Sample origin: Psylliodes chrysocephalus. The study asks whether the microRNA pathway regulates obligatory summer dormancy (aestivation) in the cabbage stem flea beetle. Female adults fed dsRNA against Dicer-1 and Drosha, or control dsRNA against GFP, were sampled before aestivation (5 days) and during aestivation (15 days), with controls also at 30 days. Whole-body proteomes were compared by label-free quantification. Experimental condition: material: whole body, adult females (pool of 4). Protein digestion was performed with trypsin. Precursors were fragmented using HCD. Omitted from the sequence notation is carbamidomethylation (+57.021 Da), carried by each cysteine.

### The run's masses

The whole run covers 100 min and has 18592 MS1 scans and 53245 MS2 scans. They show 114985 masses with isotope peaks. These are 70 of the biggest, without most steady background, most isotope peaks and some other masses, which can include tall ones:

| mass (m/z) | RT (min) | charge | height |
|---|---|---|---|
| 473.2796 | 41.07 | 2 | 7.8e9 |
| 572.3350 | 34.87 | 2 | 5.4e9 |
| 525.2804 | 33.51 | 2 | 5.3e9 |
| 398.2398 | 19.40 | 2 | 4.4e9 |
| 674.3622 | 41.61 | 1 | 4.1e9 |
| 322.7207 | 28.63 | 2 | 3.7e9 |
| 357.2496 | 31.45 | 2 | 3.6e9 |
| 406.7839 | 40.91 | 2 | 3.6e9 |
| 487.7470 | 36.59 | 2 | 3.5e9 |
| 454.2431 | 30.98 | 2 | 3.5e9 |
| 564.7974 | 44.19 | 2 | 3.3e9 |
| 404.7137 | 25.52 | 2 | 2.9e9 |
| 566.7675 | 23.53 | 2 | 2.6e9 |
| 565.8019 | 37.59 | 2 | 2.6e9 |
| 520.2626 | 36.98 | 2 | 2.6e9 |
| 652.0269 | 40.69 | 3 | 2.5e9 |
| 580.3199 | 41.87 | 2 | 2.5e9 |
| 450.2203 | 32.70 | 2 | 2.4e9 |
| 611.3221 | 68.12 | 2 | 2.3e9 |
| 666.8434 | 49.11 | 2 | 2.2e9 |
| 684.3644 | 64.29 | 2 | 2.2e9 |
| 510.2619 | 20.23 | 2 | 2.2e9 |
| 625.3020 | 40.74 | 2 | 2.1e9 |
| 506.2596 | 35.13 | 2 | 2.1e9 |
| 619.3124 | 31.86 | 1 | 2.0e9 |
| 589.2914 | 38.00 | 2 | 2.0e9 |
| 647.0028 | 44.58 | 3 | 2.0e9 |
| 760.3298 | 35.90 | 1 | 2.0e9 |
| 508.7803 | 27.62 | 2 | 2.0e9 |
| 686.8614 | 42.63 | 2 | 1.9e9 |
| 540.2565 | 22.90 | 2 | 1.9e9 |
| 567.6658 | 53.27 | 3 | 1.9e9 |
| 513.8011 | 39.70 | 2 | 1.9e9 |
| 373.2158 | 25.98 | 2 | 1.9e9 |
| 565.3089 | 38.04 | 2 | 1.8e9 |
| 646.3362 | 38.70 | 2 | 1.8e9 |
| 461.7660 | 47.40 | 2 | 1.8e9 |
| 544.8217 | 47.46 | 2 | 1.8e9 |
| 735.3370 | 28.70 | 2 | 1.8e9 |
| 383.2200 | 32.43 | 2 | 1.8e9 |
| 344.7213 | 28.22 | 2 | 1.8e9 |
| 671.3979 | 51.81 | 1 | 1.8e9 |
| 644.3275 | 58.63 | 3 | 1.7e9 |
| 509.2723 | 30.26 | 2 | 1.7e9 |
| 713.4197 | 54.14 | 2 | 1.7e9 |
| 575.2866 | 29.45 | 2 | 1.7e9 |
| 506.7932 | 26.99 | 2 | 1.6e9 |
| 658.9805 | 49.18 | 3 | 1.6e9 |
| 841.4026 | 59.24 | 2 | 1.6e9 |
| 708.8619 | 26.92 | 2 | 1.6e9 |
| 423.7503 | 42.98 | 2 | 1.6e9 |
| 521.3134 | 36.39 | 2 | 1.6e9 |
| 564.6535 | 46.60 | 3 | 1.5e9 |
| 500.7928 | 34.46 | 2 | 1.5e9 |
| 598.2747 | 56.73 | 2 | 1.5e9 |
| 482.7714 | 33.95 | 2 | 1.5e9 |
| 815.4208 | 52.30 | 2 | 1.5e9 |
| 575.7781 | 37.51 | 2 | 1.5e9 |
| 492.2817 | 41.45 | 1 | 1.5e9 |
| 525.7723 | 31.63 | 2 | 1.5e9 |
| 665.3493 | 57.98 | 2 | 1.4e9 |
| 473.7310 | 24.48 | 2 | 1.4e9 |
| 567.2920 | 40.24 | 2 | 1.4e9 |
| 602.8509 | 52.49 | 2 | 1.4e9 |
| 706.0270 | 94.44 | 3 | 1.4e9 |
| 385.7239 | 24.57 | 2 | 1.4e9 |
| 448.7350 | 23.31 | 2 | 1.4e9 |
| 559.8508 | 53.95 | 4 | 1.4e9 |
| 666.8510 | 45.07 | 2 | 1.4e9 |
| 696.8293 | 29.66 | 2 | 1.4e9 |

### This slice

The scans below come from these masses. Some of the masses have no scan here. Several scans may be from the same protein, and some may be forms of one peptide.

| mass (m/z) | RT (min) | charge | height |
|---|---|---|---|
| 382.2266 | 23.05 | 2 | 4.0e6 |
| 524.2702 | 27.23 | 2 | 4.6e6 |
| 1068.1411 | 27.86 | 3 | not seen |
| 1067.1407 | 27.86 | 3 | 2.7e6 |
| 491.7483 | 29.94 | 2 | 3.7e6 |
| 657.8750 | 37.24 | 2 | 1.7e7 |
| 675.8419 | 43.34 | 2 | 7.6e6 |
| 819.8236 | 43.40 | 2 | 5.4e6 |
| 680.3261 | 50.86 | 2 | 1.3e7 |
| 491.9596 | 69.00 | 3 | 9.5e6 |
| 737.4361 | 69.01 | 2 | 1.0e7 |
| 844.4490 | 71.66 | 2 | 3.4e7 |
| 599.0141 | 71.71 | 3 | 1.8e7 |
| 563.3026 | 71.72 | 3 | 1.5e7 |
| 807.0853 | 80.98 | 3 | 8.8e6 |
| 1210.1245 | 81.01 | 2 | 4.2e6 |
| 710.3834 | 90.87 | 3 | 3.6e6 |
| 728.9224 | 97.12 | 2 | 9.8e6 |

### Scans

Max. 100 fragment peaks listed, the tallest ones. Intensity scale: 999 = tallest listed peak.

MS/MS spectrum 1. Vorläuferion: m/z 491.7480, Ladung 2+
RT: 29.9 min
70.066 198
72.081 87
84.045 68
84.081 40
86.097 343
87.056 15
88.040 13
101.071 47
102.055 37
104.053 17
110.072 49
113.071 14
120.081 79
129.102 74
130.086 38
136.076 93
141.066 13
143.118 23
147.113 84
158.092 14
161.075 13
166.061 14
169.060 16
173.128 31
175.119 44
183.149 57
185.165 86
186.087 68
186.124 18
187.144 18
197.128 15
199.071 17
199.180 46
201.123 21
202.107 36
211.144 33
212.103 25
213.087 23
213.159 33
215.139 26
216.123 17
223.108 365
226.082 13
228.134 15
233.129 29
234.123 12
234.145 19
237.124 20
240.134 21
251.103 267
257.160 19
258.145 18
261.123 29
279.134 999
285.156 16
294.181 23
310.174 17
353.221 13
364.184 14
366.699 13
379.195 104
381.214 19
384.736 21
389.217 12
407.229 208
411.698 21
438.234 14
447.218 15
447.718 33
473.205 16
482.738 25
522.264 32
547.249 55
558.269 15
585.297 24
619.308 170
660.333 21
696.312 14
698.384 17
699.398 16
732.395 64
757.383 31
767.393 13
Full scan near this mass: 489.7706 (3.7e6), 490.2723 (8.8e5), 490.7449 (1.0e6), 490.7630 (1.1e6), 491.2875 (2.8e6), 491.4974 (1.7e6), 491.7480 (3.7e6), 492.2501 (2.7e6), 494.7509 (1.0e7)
Call: SYIPDPYK (confidence 99%)
Source protein: oxaloacetate tautomerase (PSYICH_LOCUS383, A0A9P0G7P6)
Peak assignments: a2 at 223.11; L/I immonium at 86.10; b2 at 251.10; y3 at 407.23; P immonium at 70.07; y5 at 619.31; Y immonium at 136.08; y1 at 147.11; y1-H2O at 129.10; y6 at 732.40; K-NH3 immonium at 84.08; y1-NH3 at 130.09; y4 at 522.26; precursor-H2O²⁺ at 482.74; y2 at 310.17; internal PDPY at 473.21; b3 at 364.18; y6²⁺ at 366.70; D immonium at 88.04; y3-H2O at 389.22

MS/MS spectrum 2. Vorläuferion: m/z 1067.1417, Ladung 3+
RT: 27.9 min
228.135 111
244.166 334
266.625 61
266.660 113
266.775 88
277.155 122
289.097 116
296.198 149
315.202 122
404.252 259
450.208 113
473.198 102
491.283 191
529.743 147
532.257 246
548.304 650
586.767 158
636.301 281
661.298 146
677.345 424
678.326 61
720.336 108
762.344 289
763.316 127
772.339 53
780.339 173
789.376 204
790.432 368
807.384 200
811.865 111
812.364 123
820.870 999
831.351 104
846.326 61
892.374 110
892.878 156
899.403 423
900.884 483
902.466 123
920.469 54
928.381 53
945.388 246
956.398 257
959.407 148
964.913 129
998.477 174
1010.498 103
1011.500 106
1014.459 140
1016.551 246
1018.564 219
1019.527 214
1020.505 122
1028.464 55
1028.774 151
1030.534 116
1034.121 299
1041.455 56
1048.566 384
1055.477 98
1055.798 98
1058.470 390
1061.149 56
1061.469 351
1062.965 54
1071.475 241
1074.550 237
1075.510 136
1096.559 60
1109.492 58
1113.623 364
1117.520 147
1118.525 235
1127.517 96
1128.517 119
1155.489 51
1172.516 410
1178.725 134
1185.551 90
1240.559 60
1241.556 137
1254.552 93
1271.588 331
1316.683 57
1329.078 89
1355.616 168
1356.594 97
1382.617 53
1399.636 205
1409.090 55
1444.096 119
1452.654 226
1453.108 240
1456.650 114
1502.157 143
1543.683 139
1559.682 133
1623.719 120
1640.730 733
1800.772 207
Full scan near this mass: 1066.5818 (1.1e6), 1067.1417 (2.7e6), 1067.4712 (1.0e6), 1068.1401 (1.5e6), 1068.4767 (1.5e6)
Call: VPVSCCQNINVQCPSTNNEVHTEGCAPK (confidence 65%) or PVVSCCQNINVQCPSTNNEVHTEGCAPK (confidence 35%)
Source protein: Tetraspanin (PSYICH_LOCUS5818, A0A9P0G9U0), if the peptide is right
Peak assignments (first sequence): y15²⁺ at 820.87; y15 at 1640.73; y16²⁺ at 900.88; y8 at 899.40; b10 at 1172.52; b9 at 1058.47; precursor-NH3³⁺ at 1061.47; y2 at 244.17; b11 at 1271.59; y27³⁺ at 1034.12; y7 at 762.34; y17-NH3²⁺ at 956.40; b8 at 945.39; y5 at 532.26; y19²⁺ at 1071.48; y16 at 1800.77; b12 at 1399.64; y9 at 998.48; y12 at 1355.62; y16-NH3²⁺ iso1 at 892.88; b3 at 296.20; y6 at 661.30; y26²⁺ at 1502.16; y18²⁺ at 1014.46; y14 at 1543.68; y11 at 1241.56; b13 at 1559.68; y17²⁺ at 964.91; y15-NH3²⁺ at 812.36; y3 at 315.20; y15-NH3 at 1623.72; y10 iso1 at 1128.52; y25-NH3²⁺ at 1444.10; internal CQ at 289.10; y13 at 1456.65; y8²⁺ at 450.21; y15-H2O²⁺ at 811.87; internal NI at 228.14; y16-NH3²⁺ at 892.37; b7 at 831.35; y10 at 1127.52; b11-NH3 at 1254.55; y23²⁺ at 1329.08; y22-NH3²⁺ at 1240.56; y10-H2O at 1109.49; precursor-H2O³⁺ at 1061.15; b9-NH3 at 1041.46; y24²⁺ at 1409.09; y19-NH3²⁺ at 1062.97; b8-NH3 at 928.38; y14²⁺ at 772.34; b12-NH3 at 1382.62; b10-NH3 at 1155.49

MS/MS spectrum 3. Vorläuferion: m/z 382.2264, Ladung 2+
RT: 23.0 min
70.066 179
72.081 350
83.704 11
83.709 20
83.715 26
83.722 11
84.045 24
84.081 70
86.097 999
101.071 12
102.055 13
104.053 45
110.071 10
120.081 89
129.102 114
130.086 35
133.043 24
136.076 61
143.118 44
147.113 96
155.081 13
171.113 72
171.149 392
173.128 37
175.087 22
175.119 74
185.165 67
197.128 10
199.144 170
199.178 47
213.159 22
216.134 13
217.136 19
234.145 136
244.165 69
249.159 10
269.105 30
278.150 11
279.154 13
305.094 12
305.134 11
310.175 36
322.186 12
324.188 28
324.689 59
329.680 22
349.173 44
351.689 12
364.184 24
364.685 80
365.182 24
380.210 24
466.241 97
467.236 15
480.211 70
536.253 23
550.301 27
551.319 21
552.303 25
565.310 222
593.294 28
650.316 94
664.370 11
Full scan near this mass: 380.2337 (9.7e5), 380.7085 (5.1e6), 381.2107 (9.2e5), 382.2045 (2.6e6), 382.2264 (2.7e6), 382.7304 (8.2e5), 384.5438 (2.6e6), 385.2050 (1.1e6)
Call: VVVGSFR (confidence 95%)
Source protein: Mitochondrial ribosomal protein S17 (PSYICH_LOCUS14107, A0A9P0D5M5)
Peak assignments: a2 at 171.15; V immonium at 72.08; y5 at 565.31; b2 at 199.14; y4 at 466.24; F immonium at 120.08; y1 at 175.12; y2 at 322.19

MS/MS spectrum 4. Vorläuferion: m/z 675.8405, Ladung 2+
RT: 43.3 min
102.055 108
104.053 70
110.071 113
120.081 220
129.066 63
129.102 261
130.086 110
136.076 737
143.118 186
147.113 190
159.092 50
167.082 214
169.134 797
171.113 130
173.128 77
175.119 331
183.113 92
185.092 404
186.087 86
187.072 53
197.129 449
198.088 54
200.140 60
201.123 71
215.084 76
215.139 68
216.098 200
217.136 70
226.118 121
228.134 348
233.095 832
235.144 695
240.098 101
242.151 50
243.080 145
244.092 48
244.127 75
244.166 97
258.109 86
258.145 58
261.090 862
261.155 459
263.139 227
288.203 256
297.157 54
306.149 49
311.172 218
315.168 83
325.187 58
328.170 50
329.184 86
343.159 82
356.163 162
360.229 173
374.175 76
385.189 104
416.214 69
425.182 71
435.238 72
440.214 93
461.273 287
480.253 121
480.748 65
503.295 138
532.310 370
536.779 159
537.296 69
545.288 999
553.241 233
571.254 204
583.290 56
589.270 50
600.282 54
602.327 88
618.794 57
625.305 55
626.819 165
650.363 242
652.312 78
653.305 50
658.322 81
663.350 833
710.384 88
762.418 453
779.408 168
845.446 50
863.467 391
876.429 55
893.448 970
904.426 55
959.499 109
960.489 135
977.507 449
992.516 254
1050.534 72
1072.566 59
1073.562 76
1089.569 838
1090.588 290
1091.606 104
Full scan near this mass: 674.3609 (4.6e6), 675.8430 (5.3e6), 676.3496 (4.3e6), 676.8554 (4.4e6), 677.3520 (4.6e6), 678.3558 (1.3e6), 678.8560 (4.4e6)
Call: EMLNTVMATVNK (confidence 99%)
Source protein: Tubulin alpha chain (PSYICH_LOCUS1692, A0A9P0G739)
Peak assignments: b2 at 261.09; y6 at 663.35; a2 at 233.10; y2 at 261.16; y7 at 762.42; y9 at 977.51; y8 at 863.47; y5 at 532.31; y10 at 1090.59; y4 at 461.27; y1-H2O at 129.10; internal LNT-H2O at 311.17; b5-H2O at 571.25; y1 at 147.11; b3-H2O at 356.16; b2-H2O at 243.08; y9-NH3 at 960.49; y9-H2O²⁺ at 480.25; y1-NH3 at 130.09; y9-H2O at 959.50; a1 at 102.06; internal LNT at 329.18; internal NTV at 315.17; b3 at 374.18; y10-NH3 at 1073.56; y2-NH3 at 244.13; M immonium at 104.05; y9-NH3²⁺ at 480.75; internal NTV-H2O at 297.16; b5 at 589.27

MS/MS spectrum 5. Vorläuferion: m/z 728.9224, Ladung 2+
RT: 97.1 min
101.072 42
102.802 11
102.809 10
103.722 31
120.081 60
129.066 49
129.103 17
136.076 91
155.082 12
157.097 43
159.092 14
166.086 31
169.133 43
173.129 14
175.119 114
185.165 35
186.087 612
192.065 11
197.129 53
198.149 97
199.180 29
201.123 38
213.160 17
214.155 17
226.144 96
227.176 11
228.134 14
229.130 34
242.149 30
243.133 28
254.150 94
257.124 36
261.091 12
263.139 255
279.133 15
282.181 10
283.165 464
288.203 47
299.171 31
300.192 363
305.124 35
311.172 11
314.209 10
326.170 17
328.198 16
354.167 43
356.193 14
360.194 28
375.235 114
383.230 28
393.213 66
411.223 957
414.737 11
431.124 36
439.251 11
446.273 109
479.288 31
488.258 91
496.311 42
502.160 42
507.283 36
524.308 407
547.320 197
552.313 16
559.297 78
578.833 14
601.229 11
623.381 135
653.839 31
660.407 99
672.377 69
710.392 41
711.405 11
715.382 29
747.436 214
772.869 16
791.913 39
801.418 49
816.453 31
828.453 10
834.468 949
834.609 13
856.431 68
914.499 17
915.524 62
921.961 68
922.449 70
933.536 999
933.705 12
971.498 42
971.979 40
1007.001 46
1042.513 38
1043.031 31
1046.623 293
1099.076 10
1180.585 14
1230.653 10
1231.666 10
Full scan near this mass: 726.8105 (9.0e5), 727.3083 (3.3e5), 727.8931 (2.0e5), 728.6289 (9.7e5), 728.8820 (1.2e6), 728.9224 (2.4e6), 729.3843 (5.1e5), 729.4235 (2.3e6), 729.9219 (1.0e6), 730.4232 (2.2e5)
Call: LISQ(-nh3)VVSSITASLR (confidence 75%) or anything else (confidence 25%)
Source protein: Tubulin alpha chain (PSYICH_LOCUS1692, A0A9P0G739), if the peptide is right
Peak assignments: y9 at 933.54; internal ISQ(-nh3)V at 411.22; y8 at 834.47; b5 at 524.31; y7 at 747.44; y5 at 547.32; b6 at 623.38; y1 at 175.12; y3 at 375.24; y4 at 446.27; y6 at 660.41; y13²⁺ at 672.38; y9-H2O at 915.52; y2 at 288.20; a5 at 496.31; internal IS at 201.12; b5-NH3 at 507.28; y8-H2O at 816.45; a2 at 199.18; internal IS-CO at 173.13; b2 at 227.18; b3 at 314.21

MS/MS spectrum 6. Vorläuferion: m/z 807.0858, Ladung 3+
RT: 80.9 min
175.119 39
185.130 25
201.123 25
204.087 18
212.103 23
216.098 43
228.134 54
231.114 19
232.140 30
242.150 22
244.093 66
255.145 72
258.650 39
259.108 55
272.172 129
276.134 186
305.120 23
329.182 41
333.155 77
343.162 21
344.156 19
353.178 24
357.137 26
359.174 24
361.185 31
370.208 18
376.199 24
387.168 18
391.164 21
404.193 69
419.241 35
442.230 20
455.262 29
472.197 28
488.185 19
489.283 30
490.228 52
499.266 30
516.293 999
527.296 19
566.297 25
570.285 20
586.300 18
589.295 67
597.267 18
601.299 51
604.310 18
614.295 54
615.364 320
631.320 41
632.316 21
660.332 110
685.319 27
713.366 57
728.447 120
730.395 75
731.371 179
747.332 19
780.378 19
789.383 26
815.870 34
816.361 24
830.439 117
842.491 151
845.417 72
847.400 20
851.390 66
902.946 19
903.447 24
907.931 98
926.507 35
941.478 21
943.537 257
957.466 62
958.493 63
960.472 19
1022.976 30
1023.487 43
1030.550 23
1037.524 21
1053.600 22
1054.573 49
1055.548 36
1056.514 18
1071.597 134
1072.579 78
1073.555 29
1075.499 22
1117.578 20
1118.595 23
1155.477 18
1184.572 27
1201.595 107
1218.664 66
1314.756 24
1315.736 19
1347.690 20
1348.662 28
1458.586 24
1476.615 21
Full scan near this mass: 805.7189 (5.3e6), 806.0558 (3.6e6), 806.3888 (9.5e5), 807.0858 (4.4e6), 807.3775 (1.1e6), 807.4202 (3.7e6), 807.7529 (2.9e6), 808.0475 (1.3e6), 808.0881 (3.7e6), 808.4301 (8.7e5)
Call: FQGALNVDLNEFQTNLVPFPR (confidence 99%)
Source protein: Tubulin alpha chain (PSYICH_LOCUS1692, A0A9P0G739)
Peak assignments: y4 at 516.29; y5 at 615.36; y8 at 943.54; b2 at 276.13; y12²⁺ at 731.37; y7 at 842.49; y9 at 1071.60; y2 at 272.17; y6 at 728.45; b11 at 1201.60; b3 at 333.16; b7 at 730.40; y2-NH3 at 255.15; b8 at 845.42; b4 at 404.19; y10 at 1218.66; internal NE at 244.09; b9 at 958.49; b7-NH3 at 713.37; b2-NH3 at 259.11; b6-NH3 at 614.30; internal LN at 228.13; y9-NH3 at 1054.57; internal TN at 216.10; internal TNL at 329.18; b6 at 631.32; y1 at 175.12; y4²⁺ at 258.65; y8-NH3 at 926.51; y3 at 419.24; b5-H2O at 499.27; b12 at 1348.66; b11-NH3 at 1184.57; internal AL at 185.13; a4 at 376.20; internal GAL at 242.15; b9-NH3 at 941.48; internal DLN at 343.16; internal NEF at 391.16; internal LNVD at 442.23; y9-H2O²⁺ at 527.30; internal QTN at 344.16; b4-NH3 at 387.17; internal QGAL at 370.21

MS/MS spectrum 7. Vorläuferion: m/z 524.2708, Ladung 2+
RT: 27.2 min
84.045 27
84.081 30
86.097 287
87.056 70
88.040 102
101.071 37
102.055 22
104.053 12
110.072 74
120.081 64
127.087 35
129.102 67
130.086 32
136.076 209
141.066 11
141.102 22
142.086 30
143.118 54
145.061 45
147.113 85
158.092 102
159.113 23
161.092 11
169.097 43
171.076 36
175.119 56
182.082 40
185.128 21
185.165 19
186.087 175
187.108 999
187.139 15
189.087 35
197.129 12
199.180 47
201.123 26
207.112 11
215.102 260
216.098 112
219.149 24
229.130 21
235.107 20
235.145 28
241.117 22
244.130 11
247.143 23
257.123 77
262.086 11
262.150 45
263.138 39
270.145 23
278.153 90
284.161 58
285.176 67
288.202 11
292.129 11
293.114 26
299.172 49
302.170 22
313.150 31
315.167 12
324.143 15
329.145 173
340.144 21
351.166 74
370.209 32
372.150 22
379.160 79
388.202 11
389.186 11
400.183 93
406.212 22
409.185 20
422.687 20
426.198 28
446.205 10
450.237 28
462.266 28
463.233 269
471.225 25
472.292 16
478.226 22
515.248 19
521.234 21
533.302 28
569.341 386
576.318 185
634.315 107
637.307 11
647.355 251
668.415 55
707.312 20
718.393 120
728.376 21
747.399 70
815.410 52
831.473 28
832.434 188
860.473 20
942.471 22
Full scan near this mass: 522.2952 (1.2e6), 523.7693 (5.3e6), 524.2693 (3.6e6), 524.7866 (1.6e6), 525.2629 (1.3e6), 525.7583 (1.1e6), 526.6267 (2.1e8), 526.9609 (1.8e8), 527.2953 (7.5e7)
Call: DVNAAIGQMK picked at isotope +1 (confidence 99%)
Source protein: Tubulin alpha chain (PSYICH_LOCUS1692, A0A9P0G739)
Peak assignments: a2 at 187.11; L/I immonium at 86.10; y4 at 463.23; b2 at 215.10; y6 at 647.36; y8 at 832.43; y5 at 576.32; internal NA at 186.09; b3 at 329.15; y7 at 718.39; internal NA-CO at 158.09; a1 at 88.04; b4 at 400.18; y2 at 278.15; y1 at 147.11; internal NAA at 257.12; N immonium at 87.06; y1-H2O at 129.10; y8-NH3 at 815.41; internal IGQ at 299.17; Q immonium at 101.07; internal NAAI at 370.21; y1-NH3 at 130.09; K-NH3 immonium at 84.08; Q-NH3 immonium at 84.05; b5 at 471.23; y3 at 406.21; internal AI at 185.13; M immonium at 104.05; y3-H2O at 388.20; y3-NH3 at 389.19; y4-NH3 at 446.21

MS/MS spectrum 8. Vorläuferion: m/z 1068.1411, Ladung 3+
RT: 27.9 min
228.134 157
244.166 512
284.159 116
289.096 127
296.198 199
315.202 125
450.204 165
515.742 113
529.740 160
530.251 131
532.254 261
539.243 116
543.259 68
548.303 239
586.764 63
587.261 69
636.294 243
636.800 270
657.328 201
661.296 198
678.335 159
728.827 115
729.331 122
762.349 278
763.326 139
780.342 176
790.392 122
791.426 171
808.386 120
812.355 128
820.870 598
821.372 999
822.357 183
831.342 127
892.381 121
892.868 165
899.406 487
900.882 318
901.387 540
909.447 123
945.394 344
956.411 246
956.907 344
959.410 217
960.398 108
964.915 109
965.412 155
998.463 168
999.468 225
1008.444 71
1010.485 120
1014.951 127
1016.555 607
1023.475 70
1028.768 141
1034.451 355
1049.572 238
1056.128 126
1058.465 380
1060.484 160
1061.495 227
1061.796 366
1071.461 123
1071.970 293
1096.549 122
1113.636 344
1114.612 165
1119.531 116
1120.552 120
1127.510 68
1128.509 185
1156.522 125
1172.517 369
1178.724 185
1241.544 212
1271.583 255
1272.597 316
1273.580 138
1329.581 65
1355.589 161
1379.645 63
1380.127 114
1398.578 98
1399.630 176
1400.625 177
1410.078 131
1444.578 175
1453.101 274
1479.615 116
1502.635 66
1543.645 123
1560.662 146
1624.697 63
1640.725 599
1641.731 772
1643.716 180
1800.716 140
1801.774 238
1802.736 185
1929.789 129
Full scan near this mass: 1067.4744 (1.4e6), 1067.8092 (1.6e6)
Call: VPVSCCQNINVQ(deam)CPSTNNEVHTEGCAPK picked at isotope +2 (confidence 80%) or VPVSCCQNINVQCPSTNNEVHTEGCAPK picked at isotope +3 (confidence 5%)
Source protein: Tetraspanin (PSYICH_LOCUS5818, A0A9P0G9U0)
Peak assignments (first sequence): y15²⁺ iso1 at 821.37; y15 iso1 at 1641.73; y15 at 1640.73; y15²⁺ at 820.87; y16²⁺ iso1 at 901.39; y2 at 244.17; y8 at 899.41; b9 at 1058.47; b10 at 1172.52; precursor-NH3³⁺ at 1061.80; b8 at 945.39; y17-NH3²⁺ at 956.91; y16²⁺ at 900.88; y19²⁺ at 1071.97; y7 at 762.35; y25²⁺ at 1453.10; y5 at 532.25; b11 at 1271.58; y17-H2O²⁺ at 956.41; y9 iso1 at 999.47; y11 at 1241.54; b3 at 296.20; y6 at 661.30; y20²⁺ at 1128.51; b12 at 1400.63; y25-NH3²⁺ at 1444.58; y9 at 998.46; y8²⁺ at 450.20; y12 at 1355.59; internal NI at 228.13; y17²⁺ at 965.41; b13 at 1560.66; y14-H2O²⁺ at 763.33; y17 at 1929.79; y15-NH3²⁺ at 812.36; internal CQ at 289.10; y18²⁺ at 1014.95; b7 at 831.34; y3 at 315.20; b13-NH3 at 1543.65; y13²⁺ iso1 at 729.33; y16-NH3²⁺ at 892.38; internal PVS at 284.16; y13²⁺ at 728.83; b5 at 543.26; y10 at 1127.51; y26²⁺ at 1502.64; y23²⁺ at 1329.58

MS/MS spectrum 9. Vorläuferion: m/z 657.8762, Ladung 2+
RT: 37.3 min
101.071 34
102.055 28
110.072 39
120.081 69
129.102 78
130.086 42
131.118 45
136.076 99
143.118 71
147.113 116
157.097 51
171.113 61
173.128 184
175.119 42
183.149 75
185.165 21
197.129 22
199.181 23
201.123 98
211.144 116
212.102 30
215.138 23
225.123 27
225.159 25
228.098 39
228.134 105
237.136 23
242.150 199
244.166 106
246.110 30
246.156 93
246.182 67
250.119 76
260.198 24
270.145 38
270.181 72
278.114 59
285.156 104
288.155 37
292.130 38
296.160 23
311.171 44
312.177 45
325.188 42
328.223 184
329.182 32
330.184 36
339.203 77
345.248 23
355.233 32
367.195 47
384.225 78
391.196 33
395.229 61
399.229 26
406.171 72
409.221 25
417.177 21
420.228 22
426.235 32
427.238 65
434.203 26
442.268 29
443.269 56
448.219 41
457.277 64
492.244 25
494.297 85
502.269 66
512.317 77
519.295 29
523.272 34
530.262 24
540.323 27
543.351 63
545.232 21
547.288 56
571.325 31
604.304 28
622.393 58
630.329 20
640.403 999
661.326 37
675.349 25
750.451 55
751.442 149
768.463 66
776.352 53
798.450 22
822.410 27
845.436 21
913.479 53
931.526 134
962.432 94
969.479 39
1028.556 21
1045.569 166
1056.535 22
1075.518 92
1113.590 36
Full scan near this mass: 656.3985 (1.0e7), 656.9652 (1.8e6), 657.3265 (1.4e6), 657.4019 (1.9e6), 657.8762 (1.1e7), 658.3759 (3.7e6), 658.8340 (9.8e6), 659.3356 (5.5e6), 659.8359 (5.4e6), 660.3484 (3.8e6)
Call: VGINYQPPTVVK (confidence 99%)
Source protein: Tubulin alpha chain (PSYICH_LOCUS1692, A0A9P0G739)
Peak assignments: y6 at 640.40; internal TV-CO at 173.13; y3-NH3 at 328.22; y9 at 1045.57; y7-NH3 at 751.44; y8 at 931.53; y1 at 147.11; internal IN at 228.13; internal GIN at 285.16; Y immonium at 136.08; internal TV at 201.12; internal PPTVV at 494.30; a2 at 129.10; b4 at 384.23; internal NY-CO at 250.12; b3 at 270.18; internal NYQ at 406.17; internal GI-CO at 143.12; y2 at 246.18; y7 at 768.46; y5 at 543.35; internal PPTV at 395.23; internal GI at 171.11; internal NY at 278.11; y6-H2O at 622.39; b5 at 547.29; y7-H2O at 750.45; b2 at 157.10; b4-NH3 at 367.20; y1-NH3 at 130.09; internal GINY at 448.22; internal YQ at 292.13; Q immonium at 101.07; internal INY at 391.20; a5 at 519.30; b6 at 675.35; b5-NH3 at 530.26; y3 at 345.25; internal PPT at 296.16

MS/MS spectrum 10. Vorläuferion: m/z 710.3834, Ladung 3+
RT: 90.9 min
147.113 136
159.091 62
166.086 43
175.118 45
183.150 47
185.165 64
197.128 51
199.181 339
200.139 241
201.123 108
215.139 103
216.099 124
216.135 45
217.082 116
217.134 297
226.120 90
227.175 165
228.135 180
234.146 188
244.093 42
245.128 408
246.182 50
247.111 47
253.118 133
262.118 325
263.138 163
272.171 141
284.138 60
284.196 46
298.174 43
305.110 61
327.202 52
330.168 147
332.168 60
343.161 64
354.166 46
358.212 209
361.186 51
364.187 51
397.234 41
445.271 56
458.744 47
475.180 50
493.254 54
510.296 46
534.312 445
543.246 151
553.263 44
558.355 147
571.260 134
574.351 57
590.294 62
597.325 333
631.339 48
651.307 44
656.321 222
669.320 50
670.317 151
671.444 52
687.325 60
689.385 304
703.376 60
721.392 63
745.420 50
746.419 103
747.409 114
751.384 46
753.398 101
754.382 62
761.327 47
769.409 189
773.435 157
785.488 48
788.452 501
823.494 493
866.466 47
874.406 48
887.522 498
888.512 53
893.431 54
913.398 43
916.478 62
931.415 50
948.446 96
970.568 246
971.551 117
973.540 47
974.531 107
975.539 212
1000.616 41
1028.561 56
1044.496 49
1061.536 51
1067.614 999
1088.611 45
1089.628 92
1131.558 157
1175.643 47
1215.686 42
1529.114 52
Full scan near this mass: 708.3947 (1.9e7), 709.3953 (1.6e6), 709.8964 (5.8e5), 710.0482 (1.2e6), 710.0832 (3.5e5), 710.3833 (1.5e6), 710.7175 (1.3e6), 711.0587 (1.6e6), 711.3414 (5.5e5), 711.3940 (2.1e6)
Call: GSTNDLVFNIPFLISYISK picked at isotope +1 (confidence 99%)
Source protein: oxaloacetate tautomerase (PSYICH_LOCUS383, A0A9P0G7P6)
Peak assignments: y9 at 1067.61; y7 at 823.49; y9²⁺ at 534.31; y5 at 597.33; y8 at 970.57; internal IPF at 358.21; y2 at 234.15; b7-H2O iso1 at 670.32; y1 at 147.11; b9 at 948.45; internal NDL at 343.16; internal PFLISY at 721.39; b7 at 687.33; internal ISY at 364.19; b10 at 1061.54; internal VFN at 361.19; b7-H2O at 669.32; b5 at 475.18; b9-NH3 at 931.42; b10-NH3 at 1044.50; y4 at 510.30; y2-H2O at 216.14

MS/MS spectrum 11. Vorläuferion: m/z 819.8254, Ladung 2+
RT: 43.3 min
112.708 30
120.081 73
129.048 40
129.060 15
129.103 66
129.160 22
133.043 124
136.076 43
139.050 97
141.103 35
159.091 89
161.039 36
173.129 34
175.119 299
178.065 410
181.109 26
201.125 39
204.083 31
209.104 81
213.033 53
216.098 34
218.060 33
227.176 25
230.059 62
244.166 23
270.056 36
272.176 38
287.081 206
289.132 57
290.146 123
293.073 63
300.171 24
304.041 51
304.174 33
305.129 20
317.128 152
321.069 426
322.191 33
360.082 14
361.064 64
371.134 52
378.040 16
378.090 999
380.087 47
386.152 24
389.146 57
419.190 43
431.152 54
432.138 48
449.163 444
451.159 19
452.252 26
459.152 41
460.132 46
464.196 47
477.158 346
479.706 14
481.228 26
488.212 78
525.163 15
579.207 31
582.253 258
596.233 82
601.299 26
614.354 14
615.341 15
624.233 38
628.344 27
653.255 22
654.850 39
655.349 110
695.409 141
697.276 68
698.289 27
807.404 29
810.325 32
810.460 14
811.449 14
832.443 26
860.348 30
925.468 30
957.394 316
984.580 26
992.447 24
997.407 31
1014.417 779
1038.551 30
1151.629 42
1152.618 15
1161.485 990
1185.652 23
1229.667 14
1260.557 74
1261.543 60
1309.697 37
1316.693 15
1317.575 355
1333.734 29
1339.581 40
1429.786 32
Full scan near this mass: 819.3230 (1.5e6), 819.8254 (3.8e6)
Call: CCGVFGPYDYEDR picked at isotope +1 (confidence 99%)
Source protein: Tetraspanin (PSYICH_LOCUS5818, A0A9P0G9U0)
Peak assignments: b3 at 378.09; y9 at 1161.49; y8 at 1014.42; a4 at 449.16; b2 at 321.07; y11 at 1317.58; b4 at 477.16; y7 at 957.39; y1 at 175.12; y4 at 582.25; internal CGV at 317.13; a1 at 133.04; y2 at 290.15; a5 at 596.23; y10 at 1260.56; F immonium at 120.08; y5 at 697.28; a2 at 293.07; internal CGVF at 464.20; y3 at 419.19; Y immonium at 136.08; b4-H2O at 459.15; b5 at 624.23; internal CG at 218.06; y6 at 860.35; b3-H2O at 360.08

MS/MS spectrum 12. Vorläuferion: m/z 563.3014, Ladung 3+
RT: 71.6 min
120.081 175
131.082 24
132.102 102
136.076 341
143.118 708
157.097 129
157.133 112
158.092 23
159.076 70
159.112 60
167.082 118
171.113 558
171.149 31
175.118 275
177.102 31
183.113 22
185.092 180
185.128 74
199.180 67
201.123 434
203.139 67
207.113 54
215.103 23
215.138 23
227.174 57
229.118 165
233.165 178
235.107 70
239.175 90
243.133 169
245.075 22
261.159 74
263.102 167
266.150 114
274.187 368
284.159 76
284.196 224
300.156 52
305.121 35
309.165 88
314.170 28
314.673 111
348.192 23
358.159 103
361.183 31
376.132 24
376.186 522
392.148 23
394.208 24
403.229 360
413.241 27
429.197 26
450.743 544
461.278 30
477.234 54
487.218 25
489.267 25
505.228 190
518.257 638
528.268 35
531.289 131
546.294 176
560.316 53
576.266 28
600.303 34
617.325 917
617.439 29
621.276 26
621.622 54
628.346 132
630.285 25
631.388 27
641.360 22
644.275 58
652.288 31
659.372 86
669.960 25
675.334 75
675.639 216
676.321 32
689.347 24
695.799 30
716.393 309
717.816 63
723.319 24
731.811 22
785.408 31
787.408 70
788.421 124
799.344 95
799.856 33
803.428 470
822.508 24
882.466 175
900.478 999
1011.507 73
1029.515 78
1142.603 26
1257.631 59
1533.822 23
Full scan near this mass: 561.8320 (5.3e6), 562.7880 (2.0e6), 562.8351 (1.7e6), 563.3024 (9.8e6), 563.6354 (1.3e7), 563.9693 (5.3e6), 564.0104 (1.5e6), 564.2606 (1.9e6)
Call: AVIFDLEPSVVDEVR (confidence 99%)
Source protein: Tubulin alpha chain (PSYICH_LOCUS1692, A0A9P0G739)
Peak assignments: y8 at 900.48; y5 at 617.33; a2 at 143.12; y4 at 518.26; b2 at 171.11; y8²⁺ at 450.74; internal IFD at 376.19; y7 at 803.43; internal DL-CO at 201.12; y2 at 274.19; y3 at 403.23; y6 at 716.39; y1 at 175.12; b3 at 284.20; internal FDLE at 505.23; internal PS at 185.09; internal IF-CO at 233.17; b5 at 546.29; F immonium at 120.08; y8-H2O at 882.47; internal LE at 243.13; internal FD at 263.10; internal DL at 229.12; internal PS-CO at 157.10; b7 at 788.42; internal PS-H2O at 167.08; internal PSV-H2O at 266.15; internal DLE at 358.16; y5²⁺ at 309.17; b6 at 659.37; y9 at 1029.52; internal PSV at 284.16; internal IF at 261.16; y9-H2O at 1011.51; internal FD-CO at 235.11; y11 at 1257.63; y5-NH3 at 600.30; y7-H2O at 785.41; internal VVD at 314.17; y10 at 1142.60; internal IFDL at 489.27; internal LE-CO at 215.14; internal VD at 215.10; y1-NH3 at 158.09; internal DE at 245.08; b6-H2O at 641.36

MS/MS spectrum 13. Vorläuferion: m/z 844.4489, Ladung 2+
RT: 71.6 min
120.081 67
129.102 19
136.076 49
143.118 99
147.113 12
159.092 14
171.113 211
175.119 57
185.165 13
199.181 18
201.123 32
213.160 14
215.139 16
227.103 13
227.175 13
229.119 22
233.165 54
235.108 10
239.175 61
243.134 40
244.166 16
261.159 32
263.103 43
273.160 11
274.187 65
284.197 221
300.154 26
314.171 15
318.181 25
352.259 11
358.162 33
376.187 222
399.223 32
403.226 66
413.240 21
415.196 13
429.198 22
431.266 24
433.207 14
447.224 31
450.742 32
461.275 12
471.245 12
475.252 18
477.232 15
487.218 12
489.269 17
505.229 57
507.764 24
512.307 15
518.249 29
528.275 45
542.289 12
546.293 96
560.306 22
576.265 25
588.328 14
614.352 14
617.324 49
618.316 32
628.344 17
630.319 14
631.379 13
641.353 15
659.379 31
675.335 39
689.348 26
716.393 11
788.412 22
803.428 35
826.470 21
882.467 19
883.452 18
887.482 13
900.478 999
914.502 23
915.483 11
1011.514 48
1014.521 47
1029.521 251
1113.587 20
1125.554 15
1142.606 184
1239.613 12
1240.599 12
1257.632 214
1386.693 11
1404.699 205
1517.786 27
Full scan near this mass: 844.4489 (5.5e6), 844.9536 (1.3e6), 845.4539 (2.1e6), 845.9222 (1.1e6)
The same neutral mass as scan 12, at another charge and at about the same time. Shared peaks include that scan's y5, y6, y7, y8, y8²⁺, y9, y10 and y11.
Call: AVIFDLEPSVVDEVR (confidence 99%)
Source protein: Tubulin alpha chain (PSYICH_LOCUS1692, A0A9P0G739)
Peak assignments: y8 at 900.48; y9 at 1029.52; internal IFD at 376.19; b3 at 284.20; y11 at 1257.63; b2 at 171.11; y12 at 1404.70; y10 at 1142.61; a2 at 143.12; b5 at 546.29; F immonium at 120.08; y3 at 403.23; y2 at 274.19; y1 at 175.12; internal FDLE at 505.23; internal IF-CO at 233.17; y5 at 617.32; y9-H2O at 1011.51; internal FD at 263.10; internal LE at 243.13; y7 at 803.43; internal DLE at 358.16; internal IF at 261.16; internal DL-CO at 201.12; y8²⁺ at 450.74; b6 at 659.38; y13 at 1517.79; b4 at 431.27; b7 at 788.41; internal DL at 229.12; y8-H2O at 882.47; internal VIFD at 475.25; y8-NH3 at 883.45; internal IFDL at 489.27; internal LE-CO at 215.14; internal VVD at 314.17; internal VI at 213.16; a6 at 631.38; internal VI-CO at 185.17; internal EP at 227.10; y11-NH3 at 1240.60; y11-H2O at 1239.61; y6 at 716.39; y12-H2O at 1386.69; internal FD-CO at 235.11

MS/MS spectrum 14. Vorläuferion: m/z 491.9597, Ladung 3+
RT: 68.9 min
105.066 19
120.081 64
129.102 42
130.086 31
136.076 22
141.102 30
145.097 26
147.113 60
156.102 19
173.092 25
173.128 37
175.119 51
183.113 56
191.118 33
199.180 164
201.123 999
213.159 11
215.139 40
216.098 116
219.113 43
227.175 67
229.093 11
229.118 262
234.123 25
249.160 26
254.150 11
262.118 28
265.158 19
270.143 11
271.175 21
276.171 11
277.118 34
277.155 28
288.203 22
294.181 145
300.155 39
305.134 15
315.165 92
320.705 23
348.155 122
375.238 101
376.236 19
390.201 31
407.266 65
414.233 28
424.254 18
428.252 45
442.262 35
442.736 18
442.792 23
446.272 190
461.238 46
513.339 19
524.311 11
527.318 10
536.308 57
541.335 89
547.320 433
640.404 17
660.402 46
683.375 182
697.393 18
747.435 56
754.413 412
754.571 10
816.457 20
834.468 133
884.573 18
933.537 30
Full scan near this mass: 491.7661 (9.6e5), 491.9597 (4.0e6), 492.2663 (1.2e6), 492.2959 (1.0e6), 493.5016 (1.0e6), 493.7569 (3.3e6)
Call: LISQVVSSITASLR (confidence 99%)
Source protein: Tubulin alpha chain (PSYICH_LOCUS1692, A0A9P0G739)
Peak assignments: y5 at 547.32; y4 at 446.27; a2 at 199.18; y8 at 834.47; y3 at 375.24; internal SQV at 315.17; b5 at 541.34; b2 at 227.18; y7 at 747.44; y1 at 175.12; y6 at 660.40; internal ISQV at 428.25; b4 at 442.26; y9 at 933.54; internal SQVV at 414.23; y2 at 288.20; y2-NH3 at 271.18; y8-H2O at 816.46; y5-H2O²⁺ at 265.16; a5 at 513.34; b4-H2O at 424.25; b6 at 640.40; b5-NH3 at 524.31

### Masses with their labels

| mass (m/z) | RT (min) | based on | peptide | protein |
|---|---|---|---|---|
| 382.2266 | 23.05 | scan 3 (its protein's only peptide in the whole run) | VVVGSFR | Mitochondrial ribosomal protein S17 (A0A9P0D5M5) (rests on one peptide) |
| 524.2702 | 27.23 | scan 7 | DVNAAIGQMK picked at isotope +1 | Tubulin alpha chain (A0A9P0G739) |
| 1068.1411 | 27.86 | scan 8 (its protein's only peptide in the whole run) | VPVSCCQNINVQ(deam)CPSTNNEVHTEGCAPK picked at isotope +2 (uncertain) | Tetraspanin (A0A9P0G9U0) (rests on one peptide) |
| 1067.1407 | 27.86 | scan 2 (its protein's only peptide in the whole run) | VPVSCCQNINVQCPSTNNEVHTEGCAPK (uncertain) | Tetraspanin (A0A9P0G9U0), if the peptide is right (rests on one peptide) |
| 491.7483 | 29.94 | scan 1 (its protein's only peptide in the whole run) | SYIPDPYK | oxaloacetate tautomerase (A0A9P0G7P6) (rests on one peptide) |
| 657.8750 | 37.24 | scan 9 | VGINYQPPTVVK | Tubulin alpha chain (A0A9P0G739) |
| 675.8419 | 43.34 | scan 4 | EMLNTVMATVNK | Tubulin alpha chain (A0A9P0G739) |
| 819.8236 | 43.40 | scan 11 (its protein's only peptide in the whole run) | CCGVFGPYDYEDR picked at isotope +1 | Tetraspanin (A0A9P0G9U0) (rests on one peptide) |
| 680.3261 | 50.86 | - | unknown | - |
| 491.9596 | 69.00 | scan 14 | LISQVVSSITASLR | Tubulin alpha chain (A0A9P0G739) |
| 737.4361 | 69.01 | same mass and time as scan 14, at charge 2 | LISQVVSSITASLR | Tubulin alpha chain (A0A9P0G739) |
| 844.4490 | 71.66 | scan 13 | AVIFDLEPSVVDEVR | Tubulin alpha chain (A0A9P0G739) |
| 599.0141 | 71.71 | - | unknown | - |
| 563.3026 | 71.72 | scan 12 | AVIFDLEPSVVDEVR | Tubulin alpha chain (A0A9P0G739) |
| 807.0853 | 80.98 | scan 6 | FQGALNVDLNEFQTNLVPFPR | Tubulin alpha chain (A0A9P0G739) |
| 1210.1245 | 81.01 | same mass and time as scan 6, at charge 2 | FQGALNVDLNEFQTNLVPFPR | Tubulin alpha chain (A0A9P0G739) |
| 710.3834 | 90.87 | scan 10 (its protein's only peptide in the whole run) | GSTNDLVFNIPFLISYISK picked at isotope +1 | oxaloacetate tautomerase (A0A9P0G7P6) (rests on one peptide) |
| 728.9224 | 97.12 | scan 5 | LISQ(-nh3)VVSSITASLR (uncertain) | Tubulin alpha chain (A0A9P0G739), if the peptide is right |

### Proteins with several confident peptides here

- Scans 1 and 10: 2 peptides of oxaloacetate tautomerase (PSYICH_LOCUS383, A0A9P0G7P6). These scans cover residues 131-138 and 153-171 of its 216 residues.
- Scans 4, 6, 7, 9, 12, 13 and 14: 6 peptides of Tubulin alpha chain (PSYICH_LOCUS1692, A0A9P0G739). These scans cover residues 61-75, 109-120, 226-260, 323-332 and 349-360 of its 439 residues. Scan 5 may belong here too.
- Scans 8 and 11: 2 peptides of Tetraspanin (PSYICH_LOCUS5818, A0A9P0G9U0). These scans cover residues 146-158 and 162-189 of its 236 residues. Scan 2 may belong here too.